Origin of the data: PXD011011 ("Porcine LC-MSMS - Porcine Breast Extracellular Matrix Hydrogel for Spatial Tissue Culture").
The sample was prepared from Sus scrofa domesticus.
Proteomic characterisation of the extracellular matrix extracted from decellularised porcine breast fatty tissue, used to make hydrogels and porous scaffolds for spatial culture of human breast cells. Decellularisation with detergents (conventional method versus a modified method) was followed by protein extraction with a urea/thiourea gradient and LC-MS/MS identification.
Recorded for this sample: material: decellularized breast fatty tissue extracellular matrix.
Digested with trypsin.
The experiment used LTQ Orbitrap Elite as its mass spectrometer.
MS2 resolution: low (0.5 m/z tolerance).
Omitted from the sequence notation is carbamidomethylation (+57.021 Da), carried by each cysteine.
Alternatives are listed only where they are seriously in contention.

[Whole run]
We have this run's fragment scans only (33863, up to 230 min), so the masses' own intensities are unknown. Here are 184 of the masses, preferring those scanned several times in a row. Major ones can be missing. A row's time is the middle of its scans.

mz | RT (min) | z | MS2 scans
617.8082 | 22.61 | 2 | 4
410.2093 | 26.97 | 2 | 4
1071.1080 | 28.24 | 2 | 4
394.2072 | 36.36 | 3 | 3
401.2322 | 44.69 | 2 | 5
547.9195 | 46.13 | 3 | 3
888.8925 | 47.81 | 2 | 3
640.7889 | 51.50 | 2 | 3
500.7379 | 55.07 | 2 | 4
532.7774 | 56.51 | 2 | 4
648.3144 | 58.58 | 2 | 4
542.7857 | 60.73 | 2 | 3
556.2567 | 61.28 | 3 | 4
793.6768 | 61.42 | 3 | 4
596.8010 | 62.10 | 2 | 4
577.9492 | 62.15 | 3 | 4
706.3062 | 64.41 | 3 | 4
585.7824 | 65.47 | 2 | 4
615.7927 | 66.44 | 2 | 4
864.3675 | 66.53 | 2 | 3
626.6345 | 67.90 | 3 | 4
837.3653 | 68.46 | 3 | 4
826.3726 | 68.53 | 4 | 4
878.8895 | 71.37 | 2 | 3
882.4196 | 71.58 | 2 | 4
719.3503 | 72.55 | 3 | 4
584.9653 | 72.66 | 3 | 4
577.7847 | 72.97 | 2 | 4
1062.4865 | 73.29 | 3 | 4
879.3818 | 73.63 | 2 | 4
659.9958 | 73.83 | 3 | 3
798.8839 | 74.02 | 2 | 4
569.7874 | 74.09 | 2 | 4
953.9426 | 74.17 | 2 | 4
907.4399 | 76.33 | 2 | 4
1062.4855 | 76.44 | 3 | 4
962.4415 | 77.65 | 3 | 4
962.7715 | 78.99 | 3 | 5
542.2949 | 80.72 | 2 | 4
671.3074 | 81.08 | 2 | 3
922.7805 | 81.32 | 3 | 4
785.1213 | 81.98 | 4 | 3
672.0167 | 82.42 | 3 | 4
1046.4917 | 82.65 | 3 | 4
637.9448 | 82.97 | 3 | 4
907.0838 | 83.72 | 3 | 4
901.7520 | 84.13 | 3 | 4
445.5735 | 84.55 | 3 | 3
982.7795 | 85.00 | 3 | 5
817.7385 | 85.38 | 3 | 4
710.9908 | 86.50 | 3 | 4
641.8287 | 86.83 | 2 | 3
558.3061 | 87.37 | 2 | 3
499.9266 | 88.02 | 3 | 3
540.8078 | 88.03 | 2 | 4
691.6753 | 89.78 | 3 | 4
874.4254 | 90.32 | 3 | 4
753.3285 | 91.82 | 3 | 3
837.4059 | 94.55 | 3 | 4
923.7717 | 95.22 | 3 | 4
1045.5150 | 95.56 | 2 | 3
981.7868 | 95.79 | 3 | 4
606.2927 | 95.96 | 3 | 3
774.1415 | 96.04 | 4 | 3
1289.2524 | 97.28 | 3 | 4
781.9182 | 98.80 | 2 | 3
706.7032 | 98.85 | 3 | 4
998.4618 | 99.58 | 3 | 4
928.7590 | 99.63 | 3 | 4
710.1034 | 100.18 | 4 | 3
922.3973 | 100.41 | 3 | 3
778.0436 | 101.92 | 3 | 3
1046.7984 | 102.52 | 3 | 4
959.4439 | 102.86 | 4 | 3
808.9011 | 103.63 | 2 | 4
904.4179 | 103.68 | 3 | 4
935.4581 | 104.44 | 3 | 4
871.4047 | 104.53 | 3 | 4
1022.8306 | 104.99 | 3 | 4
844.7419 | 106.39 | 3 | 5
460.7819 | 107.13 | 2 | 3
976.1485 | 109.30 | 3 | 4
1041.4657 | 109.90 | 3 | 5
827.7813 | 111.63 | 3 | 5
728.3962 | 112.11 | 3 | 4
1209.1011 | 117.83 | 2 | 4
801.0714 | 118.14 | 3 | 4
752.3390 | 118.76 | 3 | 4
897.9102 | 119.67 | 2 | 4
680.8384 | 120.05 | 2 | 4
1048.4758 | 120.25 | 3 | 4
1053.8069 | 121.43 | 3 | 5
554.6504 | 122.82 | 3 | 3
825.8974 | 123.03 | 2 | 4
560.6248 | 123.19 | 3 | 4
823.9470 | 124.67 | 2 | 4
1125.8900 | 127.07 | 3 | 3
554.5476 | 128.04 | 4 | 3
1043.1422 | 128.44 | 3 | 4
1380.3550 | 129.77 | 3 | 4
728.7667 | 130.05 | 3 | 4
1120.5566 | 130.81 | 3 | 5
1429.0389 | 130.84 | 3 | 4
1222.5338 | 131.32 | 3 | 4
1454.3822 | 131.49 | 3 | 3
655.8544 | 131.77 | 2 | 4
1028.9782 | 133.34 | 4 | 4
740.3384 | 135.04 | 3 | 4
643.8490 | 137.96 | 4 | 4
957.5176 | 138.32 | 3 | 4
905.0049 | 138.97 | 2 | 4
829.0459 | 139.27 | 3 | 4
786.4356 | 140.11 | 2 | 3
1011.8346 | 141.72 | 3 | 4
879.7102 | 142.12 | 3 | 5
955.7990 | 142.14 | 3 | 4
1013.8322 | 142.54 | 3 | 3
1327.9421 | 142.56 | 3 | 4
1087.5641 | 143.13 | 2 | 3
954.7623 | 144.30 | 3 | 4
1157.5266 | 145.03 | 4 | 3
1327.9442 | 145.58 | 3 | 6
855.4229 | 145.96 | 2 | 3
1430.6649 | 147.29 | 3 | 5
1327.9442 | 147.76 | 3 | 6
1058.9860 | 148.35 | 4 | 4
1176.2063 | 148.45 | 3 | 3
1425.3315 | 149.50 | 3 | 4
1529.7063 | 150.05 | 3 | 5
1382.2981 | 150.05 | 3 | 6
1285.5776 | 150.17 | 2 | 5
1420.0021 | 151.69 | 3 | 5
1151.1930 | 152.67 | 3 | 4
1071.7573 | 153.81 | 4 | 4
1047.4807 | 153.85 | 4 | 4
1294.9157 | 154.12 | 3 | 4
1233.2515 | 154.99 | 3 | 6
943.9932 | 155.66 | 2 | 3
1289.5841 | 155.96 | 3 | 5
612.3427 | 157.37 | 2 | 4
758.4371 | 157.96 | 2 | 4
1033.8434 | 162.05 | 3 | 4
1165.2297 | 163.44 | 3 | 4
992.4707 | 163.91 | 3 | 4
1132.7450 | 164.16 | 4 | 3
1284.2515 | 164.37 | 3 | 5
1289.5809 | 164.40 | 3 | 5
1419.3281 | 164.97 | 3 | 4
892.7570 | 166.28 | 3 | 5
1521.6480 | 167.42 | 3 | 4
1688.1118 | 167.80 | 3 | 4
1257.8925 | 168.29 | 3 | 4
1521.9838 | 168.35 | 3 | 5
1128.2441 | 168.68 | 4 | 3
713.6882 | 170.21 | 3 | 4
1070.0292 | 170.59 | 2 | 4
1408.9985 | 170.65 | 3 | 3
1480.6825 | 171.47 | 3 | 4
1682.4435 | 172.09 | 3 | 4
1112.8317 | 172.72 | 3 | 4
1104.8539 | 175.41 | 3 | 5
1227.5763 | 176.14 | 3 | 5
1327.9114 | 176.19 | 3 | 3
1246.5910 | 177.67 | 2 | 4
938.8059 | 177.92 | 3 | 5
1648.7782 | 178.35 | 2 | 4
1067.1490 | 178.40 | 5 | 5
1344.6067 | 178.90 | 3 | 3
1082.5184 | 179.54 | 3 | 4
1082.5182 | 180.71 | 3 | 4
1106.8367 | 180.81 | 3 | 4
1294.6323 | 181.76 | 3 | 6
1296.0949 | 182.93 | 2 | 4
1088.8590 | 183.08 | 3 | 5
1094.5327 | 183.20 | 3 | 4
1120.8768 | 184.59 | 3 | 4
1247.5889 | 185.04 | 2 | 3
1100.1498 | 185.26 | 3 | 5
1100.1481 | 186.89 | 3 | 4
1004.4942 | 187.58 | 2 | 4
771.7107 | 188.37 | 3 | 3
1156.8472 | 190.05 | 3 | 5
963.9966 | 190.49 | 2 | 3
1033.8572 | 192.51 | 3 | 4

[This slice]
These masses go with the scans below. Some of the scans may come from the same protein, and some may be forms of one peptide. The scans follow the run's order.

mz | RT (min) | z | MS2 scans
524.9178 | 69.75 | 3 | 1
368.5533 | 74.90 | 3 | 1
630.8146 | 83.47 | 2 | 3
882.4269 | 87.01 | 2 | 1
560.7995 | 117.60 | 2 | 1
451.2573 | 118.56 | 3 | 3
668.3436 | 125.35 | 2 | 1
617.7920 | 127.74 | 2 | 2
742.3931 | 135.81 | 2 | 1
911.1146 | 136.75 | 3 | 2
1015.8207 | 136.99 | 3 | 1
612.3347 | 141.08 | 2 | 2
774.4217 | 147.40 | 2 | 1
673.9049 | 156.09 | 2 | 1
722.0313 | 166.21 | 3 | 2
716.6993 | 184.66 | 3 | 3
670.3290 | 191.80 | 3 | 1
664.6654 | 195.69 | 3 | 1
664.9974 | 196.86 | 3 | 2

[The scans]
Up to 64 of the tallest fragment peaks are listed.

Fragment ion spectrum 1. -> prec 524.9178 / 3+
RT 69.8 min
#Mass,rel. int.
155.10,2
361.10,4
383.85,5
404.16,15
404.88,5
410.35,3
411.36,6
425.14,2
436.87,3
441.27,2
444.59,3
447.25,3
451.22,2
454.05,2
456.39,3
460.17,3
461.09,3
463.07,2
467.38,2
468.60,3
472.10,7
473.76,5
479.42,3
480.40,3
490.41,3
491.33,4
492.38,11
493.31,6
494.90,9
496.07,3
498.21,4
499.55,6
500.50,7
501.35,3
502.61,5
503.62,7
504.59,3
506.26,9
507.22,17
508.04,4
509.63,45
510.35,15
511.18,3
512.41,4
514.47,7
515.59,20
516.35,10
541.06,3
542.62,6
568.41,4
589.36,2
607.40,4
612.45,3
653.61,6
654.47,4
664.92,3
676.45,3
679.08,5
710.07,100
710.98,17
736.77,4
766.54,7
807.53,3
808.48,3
Putative peptide: GPP[Oxidation]GLRGDPGYEGER, probability 0.45
Ion assignments: 155.10 b2, 404.16 y7++, 506.26 y14+++, 710.07 y13++, 766.54 b8, 807.53 y7

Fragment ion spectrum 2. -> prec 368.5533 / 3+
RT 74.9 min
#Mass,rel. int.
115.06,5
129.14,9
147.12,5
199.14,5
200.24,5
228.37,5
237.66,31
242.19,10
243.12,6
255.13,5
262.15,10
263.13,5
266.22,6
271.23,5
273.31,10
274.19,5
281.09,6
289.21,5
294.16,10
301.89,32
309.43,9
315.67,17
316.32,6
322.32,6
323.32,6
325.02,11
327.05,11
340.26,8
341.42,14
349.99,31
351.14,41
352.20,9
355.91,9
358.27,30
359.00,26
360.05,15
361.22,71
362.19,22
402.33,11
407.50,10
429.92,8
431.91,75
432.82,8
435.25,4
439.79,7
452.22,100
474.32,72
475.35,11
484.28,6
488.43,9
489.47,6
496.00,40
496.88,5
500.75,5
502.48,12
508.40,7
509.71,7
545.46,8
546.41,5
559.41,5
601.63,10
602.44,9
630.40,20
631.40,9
Putative peptide: LKPYGALVDK, probability 0.99
Ion assignments: 129.14 y1-H2O, 147.12 y1, 237.66 y4++, 242.19 b2, 262.15 y2, 273.31 y5++, 301.89 y6++, 315.67 b6++, 322.32 b3-NH3, 361.22 y3, 362.19 y3 iso1, 431.91 y8++, 474.32 y4, 475.35 y4 iso1, 484.28 b4-H2O, 496.00 y9++, 545.46 y5, 559.41 b5, 630.40 b6, 631.40 b6 iso1

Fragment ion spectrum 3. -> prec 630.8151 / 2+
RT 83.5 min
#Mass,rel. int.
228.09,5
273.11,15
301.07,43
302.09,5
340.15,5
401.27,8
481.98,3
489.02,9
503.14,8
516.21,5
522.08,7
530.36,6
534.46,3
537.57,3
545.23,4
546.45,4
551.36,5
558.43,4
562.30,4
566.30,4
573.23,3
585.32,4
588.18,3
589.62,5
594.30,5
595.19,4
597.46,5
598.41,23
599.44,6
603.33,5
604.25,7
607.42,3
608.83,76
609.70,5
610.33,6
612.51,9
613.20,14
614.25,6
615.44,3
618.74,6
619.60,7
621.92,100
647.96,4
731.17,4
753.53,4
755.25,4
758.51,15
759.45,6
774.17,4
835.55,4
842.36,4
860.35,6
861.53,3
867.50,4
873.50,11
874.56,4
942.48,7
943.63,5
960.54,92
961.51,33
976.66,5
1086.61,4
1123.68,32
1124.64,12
Putative peptide: HYSDEVEIIR, probability 0.99
Ion assignments: 273.11 a2, 301.07 b2, 401.27 y3, 503.14 b4, 530.36 y4, 562.30 y9++, 604.25 a5, 612.51 y5-NH3, 621.92 precursor-H2O++, 758.51 y6, 759.45 y6 iso1, 842.36 b7-H2O, 860.35 b7, 861.53 b7 iso1, 873.50 y7, 874.56 y7 iso1, 942.48 y8-H2O, 943.63 y8-H2O iso1, 960.54 y8, 961.51 y8 iso1, 1086.61 b9, 1123.68 y9, 1124.64 y9 iso1

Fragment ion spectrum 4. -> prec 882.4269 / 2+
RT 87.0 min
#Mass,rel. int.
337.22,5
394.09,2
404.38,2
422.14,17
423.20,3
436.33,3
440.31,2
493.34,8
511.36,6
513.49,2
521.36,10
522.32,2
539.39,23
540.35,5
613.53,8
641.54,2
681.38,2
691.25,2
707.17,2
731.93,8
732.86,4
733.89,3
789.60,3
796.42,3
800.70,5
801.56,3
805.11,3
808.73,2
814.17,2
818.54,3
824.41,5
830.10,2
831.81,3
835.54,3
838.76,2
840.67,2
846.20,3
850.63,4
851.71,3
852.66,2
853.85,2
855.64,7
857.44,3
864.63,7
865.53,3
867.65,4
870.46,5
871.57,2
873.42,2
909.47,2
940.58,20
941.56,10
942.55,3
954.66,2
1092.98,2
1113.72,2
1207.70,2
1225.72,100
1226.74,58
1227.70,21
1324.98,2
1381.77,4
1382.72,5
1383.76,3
Putative peptide: EGPVGVP[Oxidation]GDP[Oxidation]GEAGP[Oxidation]VGPK, probability 0.20 / EGPVGVP[Oxidation]GDP[Oxidation]GEAGPVGP[Oxidation]K, probability 0.15
These differ only in where the modification sits.
Ion assignments, assuming the first: 440.31 b5, 511.36 a6, 521.36 b6-H2O, 539.39 b6, 540.35 b6 iso1, 613.53 y13++, 641.54 y7, 681.38 a8, 731.93 y16-H2O++, 789.60 y17++, 824.41 b9, 940.58 y10, 941.56 y10 iso1, 1225.72 y13, 1226.74 y13 iso1, 1381.77 y15

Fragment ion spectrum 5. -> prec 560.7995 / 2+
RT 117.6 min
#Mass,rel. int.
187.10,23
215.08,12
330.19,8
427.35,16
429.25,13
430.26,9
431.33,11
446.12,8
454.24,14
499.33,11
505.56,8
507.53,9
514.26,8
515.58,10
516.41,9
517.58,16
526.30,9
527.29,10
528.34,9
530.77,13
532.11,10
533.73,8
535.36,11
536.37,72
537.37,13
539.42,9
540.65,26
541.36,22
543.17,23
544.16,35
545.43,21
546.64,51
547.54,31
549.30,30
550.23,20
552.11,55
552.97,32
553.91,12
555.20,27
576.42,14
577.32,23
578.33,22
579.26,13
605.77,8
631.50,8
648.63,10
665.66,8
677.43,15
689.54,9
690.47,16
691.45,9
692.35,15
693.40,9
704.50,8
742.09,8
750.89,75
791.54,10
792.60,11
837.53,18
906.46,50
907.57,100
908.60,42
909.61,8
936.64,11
Putative peptide: TIDTIADMIK, probability 0.60
Ion assignments: 187.10 a2, 215.08 b2, 330.19 b3, 431.33 b4, 526.30 b5-H2O, 544.16 b5, 552.11 precursor-H2O++, 577.32 y5, 690.47 y6, 691.45 y6 iso1, 791.54 y7, 906.46 y8

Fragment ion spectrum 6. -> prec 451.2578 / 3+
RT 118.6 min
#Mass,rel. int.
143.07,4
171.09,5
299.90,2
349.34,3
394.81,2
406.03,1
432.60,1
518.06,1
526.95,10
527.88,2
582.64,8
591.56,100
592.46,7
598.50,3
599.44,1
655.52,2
Putative peptide: GLEELLVGGSHLK, probability 0.90
Ion assignments: 143.07 a2, 171.09 b2, 299.90 y6++, 349.34 y7++, 394.81 y11+++, 526.95 y10++, 582.64 y11-H2O++, 591.56 y11++, 598.50 y6, 599.44 y6 iso1, 655.52 b6

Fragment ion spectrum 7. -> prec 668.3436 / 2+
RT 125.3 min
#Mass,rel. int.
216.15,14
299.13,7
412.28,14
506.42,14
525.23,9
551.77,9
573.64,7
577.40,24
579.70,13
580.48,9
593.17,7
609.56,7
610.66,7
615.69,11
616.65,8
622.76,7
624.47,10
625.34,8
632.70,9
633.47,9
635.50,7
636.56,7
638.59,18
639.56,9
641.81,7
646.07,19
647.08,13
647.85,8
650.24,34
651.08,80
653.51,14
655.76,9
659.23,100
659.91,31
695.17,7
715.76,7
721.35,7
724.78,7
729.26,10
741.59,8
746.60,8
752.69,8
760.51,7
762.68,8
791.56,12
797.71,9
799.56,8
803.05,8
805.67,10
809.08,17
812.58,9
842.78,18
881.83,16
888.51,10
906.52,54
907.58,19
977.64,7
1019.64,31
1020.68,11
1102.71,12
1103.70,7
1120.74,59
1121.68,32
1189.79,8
Putative peptide: SQTIDTIADMIK, probability 0.99
Ion assignments: 216.15 b2, 299.13 b3-H2O, 412.28 b4-H2O, 506.42 y4, 577.40 y5, 659.23 precursor-H2O++, 791.56 y7, 812.58 b8-H2O, 888.51 y8-H2O, 906.52 y8, 907.58 y8 iso1, 1019.64 y9, 1020.68 y9 iso1, 1102.71 y10-H2O, 1120.74 y10, 1121.68 y10 iso1, 1189.79 b11

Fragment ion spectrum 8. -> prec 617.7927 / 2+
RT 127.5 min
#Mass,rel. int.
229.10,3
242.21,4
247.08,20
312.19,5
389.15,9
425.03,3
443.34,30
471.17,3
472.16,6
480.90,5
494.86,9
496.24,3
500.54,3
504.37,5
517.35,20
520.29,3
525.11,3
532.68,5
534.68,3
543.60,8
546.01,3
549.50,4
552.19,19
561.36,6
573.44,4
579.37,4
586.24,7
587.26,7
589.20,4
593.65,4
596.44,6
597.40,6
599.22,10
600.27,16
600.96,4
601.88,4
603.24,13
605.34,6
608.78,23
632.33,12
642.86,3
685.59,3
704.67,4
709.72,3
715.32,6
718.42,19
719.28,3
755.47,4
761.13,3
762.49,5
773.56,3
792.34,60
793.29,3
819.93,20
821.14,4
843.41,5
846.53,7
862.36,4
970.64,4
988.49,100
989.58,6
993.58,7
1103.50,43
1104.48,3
Putative peptide: AVAFQDCPVDL, probability 0.99
Ion assignments: 229.10 y2-H2O, 242.21 b3, 247.08 y2, 389.15 b4, 443.34 y4, 517.35 b5, 603.24 y5, 608.78 precursor-H2O++, 632.33 b6, 718.42 y6, 719.28 y6 iso1, 792.34 b7, 793.29 b7 iso1, 846.53 y7, 988.49 b9, 989.58 b9 iso1, 993.58 y8, 1103.50 b10, 1104.48 b10 iso1

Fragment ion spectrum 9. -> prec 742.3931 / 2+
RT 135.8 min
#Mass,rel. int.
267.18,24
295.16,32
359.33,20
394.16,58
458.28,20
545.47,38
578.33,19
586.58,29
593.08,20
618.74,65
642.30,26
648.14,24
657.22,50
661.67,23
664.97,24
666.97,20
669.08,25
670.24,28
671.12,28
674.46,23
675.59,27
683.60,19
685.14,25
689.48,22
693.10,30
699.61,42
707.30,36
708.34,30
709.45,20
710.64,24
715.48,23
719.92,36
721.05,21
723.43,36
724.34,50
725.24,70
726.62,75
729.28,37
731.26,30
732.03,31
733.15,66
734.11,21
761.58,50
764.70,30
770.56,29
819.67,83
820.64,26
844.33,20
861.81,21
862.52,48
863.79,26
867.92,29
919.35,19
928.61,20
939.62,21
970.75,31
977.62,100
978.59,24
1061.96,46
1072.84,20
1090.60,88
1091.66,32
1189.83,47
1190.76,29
Putative peptide: FFVLDTSESVALR, probability 0.99
Ion assignments: 267.18 a2, 295.16 b2, 359.33 y3, 394.16 b3, 458.28 y4, 545.47 y5, 669.08 y12++, 674.46 y6, 723.43 b6, 733.15 precursor-H2O++, 761.58 y7, 862.52 y8, 939.62 b8, 977.62 y9, 978.59 y9 iso1, 1090.60 y10, 1091.66 y10 iso1, 1189.83 y11, 1190.76 y11 iso1

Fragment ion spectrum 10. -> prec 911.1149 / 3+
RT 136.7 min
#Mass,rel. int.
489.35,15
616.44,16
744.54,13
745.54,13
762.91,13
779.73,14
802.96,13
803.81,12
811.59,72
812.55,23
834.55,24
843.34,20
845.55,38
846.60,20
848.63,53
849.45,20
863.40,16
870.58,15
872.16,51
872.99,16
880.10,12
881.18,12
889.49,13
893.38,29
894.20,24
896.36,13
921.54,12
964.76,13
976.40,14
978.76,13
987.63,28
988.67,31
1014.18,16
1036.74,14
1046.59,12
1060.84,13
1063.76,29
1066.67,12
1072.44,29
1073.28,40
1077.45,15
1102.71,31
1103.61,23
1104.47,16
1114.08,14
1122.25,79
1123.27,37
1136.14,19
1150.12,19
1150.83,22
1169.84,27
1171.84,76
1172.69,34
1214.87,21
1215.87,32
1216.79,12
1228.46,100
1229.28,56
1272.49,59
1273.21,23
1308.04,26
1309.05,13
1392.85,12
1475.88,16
Putative peptide: YLIVVTDGHPLEGYKEPCGGLEDAV, probability 0.99
Ion assignments: 489.35 b4, 779.73 b14++, 834.55 b15-H2O++, 843.34 b15++ or b8-H2O, 848.63 b23+++, 872.16 b24+++, 964.76 y18++, 1036.74 b18++, 1046.59 y10, 1072.44 y20++, 1122.25 y21++, 1150.12 b21++, 1171.84 y22++, 1214.87 b22++, 1228.46 y23++, 1272.49 b23++, 1308.04 b24++

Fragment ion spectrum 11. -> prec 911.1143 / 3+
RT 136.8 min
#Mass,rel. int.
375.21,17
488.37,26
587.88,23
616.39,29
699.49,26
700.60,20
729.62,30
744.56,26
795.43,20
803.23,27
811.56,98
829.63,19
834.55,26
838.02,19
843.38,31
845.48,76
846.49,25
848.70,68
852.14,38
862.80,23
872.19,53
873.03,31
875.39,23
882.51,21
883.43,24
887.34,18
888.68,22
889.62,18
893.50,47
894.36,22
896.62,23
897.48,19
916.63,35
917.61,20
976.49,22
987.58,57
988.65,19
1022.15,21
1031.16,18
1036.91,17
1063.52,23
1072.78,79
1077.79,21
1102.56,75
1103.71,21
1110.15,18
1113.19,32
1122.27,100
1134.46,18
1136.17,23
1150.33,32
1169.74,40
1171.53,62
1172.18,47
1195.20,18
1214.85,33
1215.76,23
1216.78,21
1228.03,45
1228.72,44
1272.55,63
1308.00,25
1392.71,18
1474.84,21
The same precursor as scan 10 and at about the same time. Recurring here: scan 10's b23++, b23+++, b24++, b24+++, y20++, y21++, y22++ and y23++.
Putative peptide: YLIVVTDGHPLEGYKEPCGGLEDAV, probability 0.99
Ion assignments: 587.88 y11++, 729.62 b20+++, 834.55 b15-H2O++, 843.38 b15++ or b8-H2O, 848.70 b23+++, 872.19 b24+++, 1022.15 y19++, 1036.91 b18++, 1063.52 y20-H2O++, 1072.78 y20++, 1122.27 y21++, 1150.33 b21++, 1171.53 y22++, 1214.85 b22++, 1228.03 y23++, 1272.55 b23++, 1308.00 b24++

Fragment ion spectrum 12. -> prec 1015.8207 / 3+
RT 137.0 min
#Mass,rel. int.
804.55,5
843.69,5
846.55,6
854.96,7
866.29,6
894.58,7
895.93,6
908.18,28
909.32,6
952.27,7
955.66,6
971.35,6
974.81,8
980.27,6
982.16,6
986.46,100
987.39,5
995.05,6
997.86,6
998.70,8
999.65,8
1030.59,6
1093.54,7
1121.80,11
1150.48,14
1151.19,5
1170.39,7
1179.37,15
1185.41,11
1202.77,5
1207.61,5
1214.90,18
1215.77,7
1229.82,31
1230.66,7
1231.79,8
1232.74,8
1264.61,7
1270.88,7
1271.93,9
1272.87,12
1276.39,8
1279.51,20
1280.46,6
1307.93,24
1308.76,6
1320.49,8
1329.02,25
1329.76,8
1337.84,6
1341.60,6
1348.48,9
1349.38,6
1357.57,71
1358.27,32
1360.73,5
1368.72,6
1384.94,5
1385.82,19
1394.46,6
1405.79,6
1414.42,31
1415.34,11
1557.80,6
Compared with scan 10, the neutral mass is about 314.12 Da heavier. Recurring here: that scan's b21++, b22++ and b24++. Shifted by that mass, divided by the ion's charge: scan 10's y10 to 1360.73 (y13 here), y18++ to 1121.80 (y21++ here), y20++ to 1229.82 (y23++ here), y21++ to 1279.51 (y24++ here), y22++ to 1329.02 (y25++ here).
Putative peptide: YLIVVTDGHPLEGYKEPCGGLEDAVNEA, probability 0.99
Ion assignments: 804.55 b7, 854.96 y16++, 908.18 b16++, 986.46 b27+++, 998.70 b9, 1121.80 y21++, 1150.48 b21++, 1179.37 y22++, 1214.90 b22++, 1229.82 y23++, 1271.93 b23++, 1279.51 y24++, 1307.93 b24++, 1329.02 y25++, 1337.84 b12, 1357.57 b25++, 1360.73 y13, 1414.42 b26++, 1557.80 b14

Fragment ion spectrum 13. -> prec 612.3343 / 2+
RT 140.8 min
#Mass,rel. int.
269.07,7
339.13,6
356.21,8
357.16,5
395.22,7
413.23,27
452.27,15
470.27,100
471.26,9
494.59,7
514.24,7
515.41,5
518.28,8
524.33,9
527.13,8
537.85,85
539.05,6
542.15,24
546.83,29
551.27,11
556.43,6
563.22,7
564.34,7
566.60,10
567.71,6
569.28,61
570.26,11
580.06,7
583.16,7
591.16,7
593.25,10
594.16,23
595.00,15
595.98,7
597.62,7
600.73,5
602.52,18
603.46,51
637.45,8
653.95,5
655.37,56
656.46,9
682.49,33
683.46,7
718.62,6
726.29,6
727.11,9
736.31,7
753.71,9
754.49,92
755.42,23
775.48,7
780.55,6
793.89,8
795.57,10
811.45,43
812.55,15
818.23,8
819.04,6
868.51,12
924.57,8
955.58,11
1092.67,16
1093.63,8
Putative peptide: GLEELLVGGSHL, probability 0.99
Ion assignments: 269.07 y2, 356.21 y3, 395.22 y4-H2O, 413.23 y4, 452.27 y5-H2O, 470.27 y5, 471.26 y5 iso1, 514.24 a5, 524.33 b5-H2O, 546.83 b11++, 551.27 y6-H2O, 569.28 y6, 570.26 y6 iso1, 603.46 precursor-H2O++, 637.45 b6-H2O, 655.37 b6, 656.46 b6 iso1, 682.49 y7, 683.46 y7 iso1, 754.49 b7, 755.42 b7 iso1, 795.57 y8, 811.45 b8, 812.55 b8 iso1, 868.51 b9, 924.57 y9, 955.58 b10, 1092.67 b11, 1093.63 b11 iso1

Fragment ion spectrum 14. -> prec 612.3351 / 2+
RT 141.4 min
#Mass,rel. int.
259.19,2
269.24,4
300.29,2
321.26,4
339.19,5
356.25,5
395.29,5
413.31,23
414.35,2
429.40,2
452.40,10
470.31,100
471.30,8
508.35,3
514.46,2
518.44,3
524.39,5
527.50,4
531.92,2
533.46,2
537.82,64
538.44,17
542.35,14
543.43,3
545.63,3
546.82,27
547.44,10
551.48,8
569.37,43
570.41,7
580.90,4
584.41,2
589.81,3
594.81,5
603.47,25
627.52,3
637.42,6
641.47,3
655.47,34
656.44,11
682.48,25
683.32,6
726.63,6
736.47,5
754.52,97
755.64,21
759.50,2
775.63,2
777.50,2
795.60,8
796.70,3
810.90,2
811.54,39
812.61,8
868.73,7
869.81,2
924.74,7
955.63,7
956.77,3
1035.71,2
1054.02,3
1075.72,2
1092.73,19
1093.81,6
The same precursor as scan 13. Shared peaks include that scan's y2, y3, y4, y5, y6, y7, y8 and y9.
Putative peptide: GLEELLVGGSHL, probability 0.99
Ion assignments: 269.24 y2, 300.29 b3, 356.25 y3, 395.29 y4-H2O, 413.31 y4, 414.35 y4 iso1, 429.40 b4, 452.40 y5-H2O, 470.31 y5, 471.30 y5 iso1, 524.39 b5-H2O, 527.50 y10++, 542.35 b5, 543.43 b5 iso1, 546.82 b11++, 551.48 y6-H2O, 569.37 y6, 570.41 y6 iso1, 603.47 precursor-H2O++, 637.42 b6-H2O, 655.47 b6, 656.44 b6 iso1, 682.48 y7, 683.32 y7 iso1, 736.47 b7-H2O, 754.52 b7, 755.64 b7 iso1, 777.50 y8-H2O, 795.60 y8, 796.70 y8 iso1, 811.54 b8, 812.61 b8 iso1, 924.74 y9, 955.63 b10, 956.77 b10 iso1, 1092.73 b11, 1093.81 b11 iso1

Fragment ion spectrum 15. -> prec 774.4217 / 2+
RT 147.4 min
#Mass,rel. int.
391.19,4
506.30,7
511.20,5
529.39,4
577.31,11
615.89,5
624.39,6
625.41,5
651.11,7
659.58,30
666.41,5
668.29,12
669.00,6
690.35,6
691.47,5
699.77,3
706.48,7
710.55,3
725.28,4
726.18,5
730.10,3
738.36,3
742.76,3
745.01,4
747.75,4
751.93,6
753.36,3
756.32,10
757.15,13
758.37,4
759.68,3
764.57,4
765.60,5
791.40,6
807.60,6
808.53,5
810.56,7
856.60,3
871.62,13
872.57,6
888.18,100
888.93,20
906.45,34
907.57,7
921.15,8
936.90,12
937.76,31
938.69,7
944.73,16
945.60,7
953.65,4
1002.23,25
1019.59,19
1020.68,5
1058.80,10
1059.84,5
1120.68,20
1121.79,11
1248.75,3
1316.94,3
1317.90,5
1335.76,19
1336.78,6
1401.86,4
Compared with scan 7, this peptide measures about 212.16 Da heavier. The peaks in common include that scan's y4, y5, y7, y8, y9 and y10. Shifted by that mass: scan 7's b11 to 1401.86 (b13 here).
Putative peptide: VISQTIDTIADMIK, probability 0.99
Ion assignments: 391.19 y3, 506.30 y4, 529.39 b5, 577.31 y5, 624.39 b6-H2O, 659.58 y12-H2O++, 668.29 y12++, 690.35 y6, 791.40 y7, 906.45 y8, 907.57 y8 iso1, 953.65 b9-H2O, 1019.59 y9, 1020.68 y9 iso1, 1120.68 y10, 1121.79 y10 iso1, 1248.75 y11, 1335.76 y12, 1336.78 y12 iso1, 1401.86 b13

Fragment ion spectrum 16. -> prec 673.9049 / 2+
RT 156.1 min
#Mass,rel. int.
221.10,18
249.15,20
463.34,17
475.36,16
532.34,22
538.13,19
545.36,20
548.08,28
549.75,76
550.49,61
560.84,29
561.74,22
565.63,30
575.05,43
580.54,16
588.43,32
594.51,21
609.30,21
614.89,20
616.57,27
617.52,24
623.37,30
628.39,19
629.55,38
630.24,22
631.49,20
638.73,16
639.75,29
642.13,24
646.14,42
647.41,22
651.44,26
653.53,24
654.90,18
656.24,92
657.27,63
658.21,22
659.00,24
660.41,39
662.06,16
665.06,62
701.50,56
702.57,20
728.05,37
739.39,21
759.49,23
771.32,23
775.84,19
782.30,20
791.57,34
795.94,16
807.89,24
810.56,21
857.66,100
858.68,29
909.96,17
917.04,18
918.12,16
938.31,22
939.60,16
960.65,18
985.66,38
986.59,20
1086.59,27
Putative peptide: unidentified

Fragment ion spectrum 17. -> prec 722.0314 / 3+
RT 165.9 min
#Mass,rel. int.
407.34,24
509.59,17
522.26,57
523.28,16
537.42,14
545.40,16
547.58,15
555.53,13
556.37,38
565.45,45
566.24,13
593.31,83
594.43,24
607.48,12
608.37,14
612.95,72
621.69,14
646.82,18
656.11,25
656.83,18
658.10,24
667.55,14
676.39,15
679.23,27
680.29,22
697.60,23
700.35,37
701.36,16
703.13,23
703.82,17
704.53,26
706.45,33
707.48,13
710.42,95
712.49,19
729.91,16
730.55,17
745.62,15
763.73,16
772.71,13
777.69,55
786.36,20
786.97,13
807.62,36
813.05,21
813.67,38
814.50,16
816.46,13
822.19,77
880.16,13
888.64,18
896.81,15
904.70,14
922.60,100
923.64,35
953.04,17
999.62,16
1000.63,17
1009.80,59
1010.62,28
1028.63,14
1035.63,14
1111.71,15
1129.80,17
Putative peptide: RDAEEVISQTIDTIADM[Oxidation]IK, probability 0.99
Ion assignments: 407.34 y3, 522.26 y4, 523.28 y4 iso1, 556.37 b10-H2O++, 565.45 b10++, 593.31 y5, 594.43 y5 iso1, 612.95 b11-H2O++, 676.39 y12++, 700.35 b6, 701.36 b6 iso1, 706.45 y6, 707.48 y6 iso1, 729.91 b13++, 777.69 b14-H2O++, 807.62 y7, 822.19 b15++, 922.60 y8, 923.64 y8 iso1, 953.04 b17++, 1009.80 b18++, 1028.63 b9, 1035.63 y9, 1129.80 b10

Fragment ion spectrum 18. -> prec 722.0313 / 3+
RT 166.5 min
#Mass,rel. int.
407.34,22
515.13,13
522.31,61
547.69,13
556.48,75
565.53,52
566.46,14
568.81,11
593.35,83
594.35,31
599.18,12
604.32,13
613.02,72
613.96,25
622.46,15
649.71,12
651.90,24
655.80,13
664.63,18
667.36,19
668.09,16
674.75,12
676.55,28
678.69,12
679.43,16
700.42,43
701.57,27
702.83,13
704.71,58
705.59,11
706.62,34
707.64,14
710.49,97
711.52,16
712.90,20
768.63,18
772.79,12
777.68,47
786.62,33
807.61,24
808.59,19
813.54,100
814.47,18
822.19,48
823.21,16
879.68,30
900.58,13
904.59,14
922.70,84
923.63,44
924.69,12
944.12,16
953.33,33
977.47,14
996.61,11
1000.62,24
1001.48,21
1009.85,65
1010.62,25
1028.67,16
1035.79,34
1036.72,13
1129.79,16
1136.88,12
The same precursor as scan 17. Recurring here: that scan's y3, y4, y5, y6, y7, y8, y9 and y12++.
Putative peptide: RDAEEVISQTIDTIADM[Oxidation]IK, probability 0.99
Ion assignments: 407.34 y3, 515.13 b9++, 522.31 y4, 565.53 b10++, 568.81 y10++, 593.35 y5, 594.35 y5 iso1, 676.55 y12++, 679.43 b12++, 700.42 b6, 706.62 y6, 707.64 y6 iso1, 777.68 b14-H2O++, 786.62 b14++, 807.61 y7, 813.54 b7, 814.47 b7 iso1, 822.19 b15++, 879.68 b16++, 900.58 b8, 904.59 y8-H2O, 922.70 y8, 923.63 y8 iso1, 953.33 b17++, 1009.85 b18++, 1028.67 b9, 1035.79 y9, 1036.72 y9 iso1, 1129.79 b10, 1136.88 y10

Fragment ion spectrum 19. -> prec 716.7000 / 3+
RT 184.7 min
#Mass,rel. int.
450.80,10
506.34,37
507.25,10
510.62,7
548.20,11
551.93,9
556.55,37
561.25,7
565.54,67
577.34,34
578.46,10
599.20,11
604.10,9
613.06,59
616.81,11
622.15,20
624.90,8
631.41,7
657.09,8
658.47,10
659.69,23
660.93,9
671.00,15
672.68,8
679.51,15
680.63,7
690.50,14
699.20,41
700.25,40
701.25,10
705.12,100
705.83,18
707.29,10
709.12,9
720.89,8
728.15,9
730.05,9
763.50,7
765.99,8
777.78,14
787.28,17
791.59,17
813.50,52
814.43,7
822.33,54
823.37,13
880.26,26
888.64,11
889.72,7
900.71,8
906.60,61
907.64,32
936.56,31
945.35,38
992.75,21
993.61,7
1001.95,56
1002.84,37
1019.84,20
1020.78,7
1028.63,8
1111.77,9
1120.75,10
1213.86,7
Relative to scan 18, the neutral mass is about 15.99 Da lighter. Shared peaks include that scan's b7, b8, b9, b10++, b12++ and b15++. Shifted by that mass, divided by the ion's charge: scan 18's b17++ to 945.35, b18++ to 1001.95, y4 to 506.34, y5 to 577.34, y6 to 690.50.
Putative peptide: RDAEEVISQTIDTIADMIK, probability 0.99
Ion assignments: 450.80 b8++, 506.34 y4, 507.25 y4 iso1, 510.62 y9++, 556.55 b10-H2O++, 561.25 y10++, 565.54 b10++, 577.34 y5, 578.46 y5 iso1, 613.06 b11-H2O++, 622.15 b11++, 624.90 y11++, 679.51 b12++, 690.50 y6, 720.89 b13-H2O++, 730.05 b13++, 791.59 y7, 813.50 b7, 814.43 b7 iso1, 822.33 b15++, 900.71 b8, 906.60 y8, 907.64 y8 iso1, 945.35 b17++, 992.75 b18-H2O++, 1001.95 b18++, 1028.63 b9, 1120.75 y10

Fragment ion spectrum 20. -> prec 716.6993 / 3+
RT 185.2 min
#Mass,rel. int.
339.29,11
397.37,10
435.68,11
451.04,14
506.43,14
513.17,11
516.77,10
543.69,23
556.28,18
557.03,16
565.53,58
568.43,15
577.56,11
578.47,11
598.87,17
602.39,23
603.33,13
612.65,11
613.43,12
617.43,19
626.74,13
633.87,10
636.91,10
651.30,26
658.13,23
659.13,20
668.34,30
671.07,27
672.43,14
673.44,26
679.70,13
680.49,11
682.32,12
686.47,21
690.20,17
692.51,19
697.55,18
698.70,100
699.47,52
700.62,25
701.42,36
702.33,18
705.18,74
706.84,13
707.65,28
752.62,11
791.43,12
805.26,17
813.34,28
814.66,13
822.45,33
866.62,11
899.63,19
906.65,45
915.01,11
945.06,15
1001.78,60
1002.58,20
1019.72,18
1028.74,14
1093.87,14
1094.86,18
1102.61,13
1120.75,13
Same precursor as scan 19. Shared peaks include that scan's b12++, b17++, b18++, y4, y5, y7, y8 and y10.
Putative peptide: RDAEEVISQTIDTIADMIK, probability 0.99
Ion assignments: 451.04 b8++, 506.43 y4, 565.53 b10++, 577.56 y5, 668.34 y12++, 672.43 y6-H2O or a6, 679.70 b12++, 791.43 y7, 906.65 y8, 945.06 b17++, 1001.78 b18++, 1019.72 y9, 1028.74 b9, 1120.75 y10

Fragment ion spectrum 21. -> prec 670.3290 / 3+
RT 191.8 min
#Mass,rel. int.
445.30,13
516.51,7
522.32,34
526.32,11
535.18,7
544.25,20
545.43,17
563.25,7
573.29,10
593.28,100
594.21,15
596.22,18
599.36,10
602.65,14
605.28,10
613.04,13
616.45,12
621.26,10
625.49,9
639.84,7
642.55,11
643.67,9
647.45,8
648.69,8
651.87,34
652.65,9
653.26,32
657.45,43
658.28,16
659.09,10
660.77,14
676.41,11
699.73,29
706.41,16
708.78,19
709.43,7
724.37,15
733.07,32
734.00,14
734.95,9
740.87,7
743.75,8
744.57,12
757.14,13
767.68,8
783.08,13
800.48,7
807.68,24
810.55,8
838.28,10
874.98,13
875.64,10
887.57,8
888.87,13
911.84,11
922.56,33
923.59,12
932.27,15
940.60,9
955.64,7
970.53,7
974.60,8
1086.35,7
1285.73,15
Putative peptide: DAEEVISQTIDTIADM[Oxidation]IK selected as M+1, probability 0.85
Ion assignments: 445.30 b4, 522.32 y4, 526.32 b5-H2O, 544.25 b5, 593.28 y5, 594.21 y5 iso1, 651.87 b12++, 657.45 b6, 658.28 b6 iso1, 676.41 y12++, 706.41 y6, 708.78 b13++, 733.07 y13++, 807.68 y7, 874.98 b16++, 911.84 y16++, 922.56 y8, 923.59 y8 iso1, 955.64 b9-H2O

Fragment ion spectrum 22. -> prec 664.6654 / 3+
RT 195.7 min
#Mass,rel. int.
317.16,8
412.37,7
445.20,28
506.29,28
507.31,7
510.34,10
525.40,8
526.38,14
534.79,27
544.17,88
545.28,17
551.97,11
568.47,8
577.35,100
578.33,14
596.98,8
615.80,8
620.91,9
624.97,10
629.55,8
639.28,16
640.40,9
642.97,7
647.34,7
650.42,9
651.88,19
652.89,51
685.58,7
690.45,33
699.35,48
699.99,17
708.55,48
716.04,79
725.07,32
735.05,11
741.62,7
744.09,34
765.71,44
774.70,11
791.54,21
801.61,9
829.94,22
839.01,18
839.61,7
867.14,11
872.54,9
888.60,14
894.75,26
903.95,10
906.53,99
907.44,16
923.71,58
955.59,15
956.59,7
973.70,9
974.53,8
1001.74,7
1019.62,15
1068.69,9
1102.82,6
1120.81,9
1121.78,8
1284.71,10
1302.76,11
Against scan 20, this peptide measures about 156.10 Da lighter. Shared peaks include that scan's y4, y5, y7, y8 and y9. Moved by the same mass, divided by the ion's charge: scan 20's b9 to 872.54 (b8 here), b17++ to 867.14 (b16++ here), b18++ to 923.71 (b17++ here).
Putative peptide: DAEEVISQTIDTIADMIK, probability 0.99
Ion assignments: 445.20 b4, 506.29 y4, 507.31 y4 iso1, 510.34 y9++, 534.79 b10-H2O++, 544.17 b5 or b10++, 551.97 y10-H2O++, 577.35 y5, 578.33 y5 iso1, 624.97 y11++, 639.28 b6-H2O, 640.40 b6-H2O iso1, 642.97 b12-H2O++, 651.88 b12++, 690.45 y6, 699.35 b13-H2O++, 708.55 b13++, 716.04 y13-H2O++, 725.07 y13++, 735.05 b14-H2O++, 744.09 b14++, 774.70 y14++, 791.54 y7, 801.61 b15++, 829.94 y15-H2O++, 839.01 y15++, 867.14 b16++, 872.54 b8, 903.95 y16++, 906.53 y8, 907.44 y8 iso1, 923.71 b17++, 1019.62 y9, 1302.76 b12

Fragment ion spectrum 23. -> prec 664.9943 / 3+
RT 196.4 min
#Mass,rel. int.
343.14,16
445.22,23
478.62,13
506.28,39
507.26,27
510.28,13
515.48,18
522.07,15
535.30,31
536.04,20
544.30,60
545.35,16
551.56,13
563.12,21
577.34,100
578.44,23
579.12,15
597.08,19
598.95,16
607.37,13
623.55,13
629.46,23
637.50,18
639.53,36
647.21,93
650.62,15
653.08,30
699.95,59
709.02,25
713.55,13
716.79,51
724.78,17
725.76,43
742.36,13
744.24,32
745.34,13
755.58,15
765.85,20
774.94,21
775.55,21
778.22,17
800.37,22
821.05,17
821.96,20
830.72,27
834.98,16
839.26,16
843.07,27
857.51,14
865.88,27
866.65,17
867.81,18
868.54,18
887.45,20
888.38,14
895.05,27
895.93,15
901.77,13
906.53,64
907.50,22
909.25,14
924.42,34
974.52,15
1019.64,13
Compared with scan 22, the neutral mass is about 0.99 Da heavier. Shared peaks include that scan's b4, b13++, y4, y5, y8, y9, y9++ and y14++.
Putative peptide: DAEEVISQ[Deamidated]TIDTIADMIK, probability 0.75
Ion assignments: 445.22 b4, 506.28 y4, 510.28 y9++, 535.30 b10-H2O++, 544.30 b5 or b10++, 577.34 y5, 578.44 y5 iso1, 699.95 b13-H2O++, 709.02 b13++, 725.76 y13++, 744.24 b14++ or b7, 774.94 y14++, 906.53 y8, 907.50 y8 iso1, 924.42 b17++, 974.52 b9, 1019.64 y9

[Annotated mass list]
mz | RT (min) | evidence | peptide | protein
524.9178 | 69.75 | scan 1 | GPP[Oxidation]GLRGDPGYEGER (only a guess) | Collagen alpha-1(VI) chain (A0A8D1S3E5), if the peptide is right
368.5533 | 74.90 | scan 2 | LKPYGALVDK | Collagen alpha-1(VI) chain (A0A8D1S3E5)
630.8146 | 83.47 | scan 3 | HYSDEVEIIR | Collagen alpha-1(VI) chain (A0A8D1S3E5)
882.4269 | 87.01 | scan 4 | EGPVGVP[Oxidation]GDP[Oxidation]GEAGP[Oxidation]VGPK (only a guess) | Collagen alpha-1(VI) chain (A0A8D1S3E5), if the peptide is right
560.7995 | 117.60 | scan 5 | TIDTIADMIK (uncertain) | Collagen alpha-1(VI) chain (A0A8D1S3E5), if the peptide is right
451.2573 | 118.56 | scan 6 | GLEELLVGGSHLK | Collagen alpha-1(VI) chain (A0A8D1S3E5)
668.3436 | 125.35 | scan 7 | SQTIDTIADMIK | Collagen alpha-1(VI) chain (A0A8D1S3E5)
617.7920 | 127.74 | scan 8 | AVAFQDCPVDL | Collagen alpha-1(VI) chain (A0A8D1S3E5)
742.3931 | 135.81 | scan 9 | FFVLDTSESVALR | Collagen alpha-1(VI) chain (A0A8D1S3E5)
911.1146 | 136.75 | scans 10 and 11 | YLIVVTDGHPLEGYKEPCGGLEDAV | Collagen alpha-1(VI) chain (A0A8D1S3E5)
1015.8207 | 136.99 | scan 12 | YLIVVTDGHPLEGYKEPCGGLEDAVNEA | Collagen alpha-1(VI) chain (A0A8D1S3E5)
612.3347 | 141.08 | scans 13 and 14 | GLEELLVGGSHL | Collagen alpha-1(VI) chain (A0A8D1S3E5)
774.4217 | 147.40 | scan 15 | VISQTIDTIADMIK | Collagen alpha-1(VI) chain (A0A8D1S3E5)
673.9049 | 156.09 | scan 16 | no label | -
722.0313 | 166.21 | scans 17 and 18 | RDAEEVISQTIDTIADM[Oxidation]IK | Collagen alpha-1(VI) chain (A0A8D1S3E5)
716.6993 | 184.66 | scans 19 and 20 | RDAEEVISQTIDTIADMIK | Collagen alpha-1(VI) chain (A0A8D1S3E5)
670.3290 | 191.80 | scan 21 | DAEEVISQTIDTIADM[Oxidation]IK selected as M+1 | Collagen alpha-1(VI) chain (A0A8D1S3E5)
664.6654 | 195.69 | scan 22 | DAEEVISQTIDTIADMIK | Collagen alpha-1(VI) chain (A0A8D1S3E5)
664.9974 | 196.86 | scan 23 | DAEEVISQ[Deamidated]TIDTIADMIK (uncertain) | Collagen alpha-1(VI) chain (A0A8D1S3E5), if the peptide is right

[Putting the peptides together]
- Scans 2, 3, 6, 7, 8, 9, 10, 11, 12, 13, 14, 15, 17, 18, 19, 20, 21 and 22: 12 peptides of Collagen alpha-1(VI) chain (LOC100623720, A0A8D1S3E5). These scans cover residues 28-61, 92-101, 136-148, 152-179 and 222-240 of its 1027 residues. Scans 1, 4, 5 and 23 may belong here too.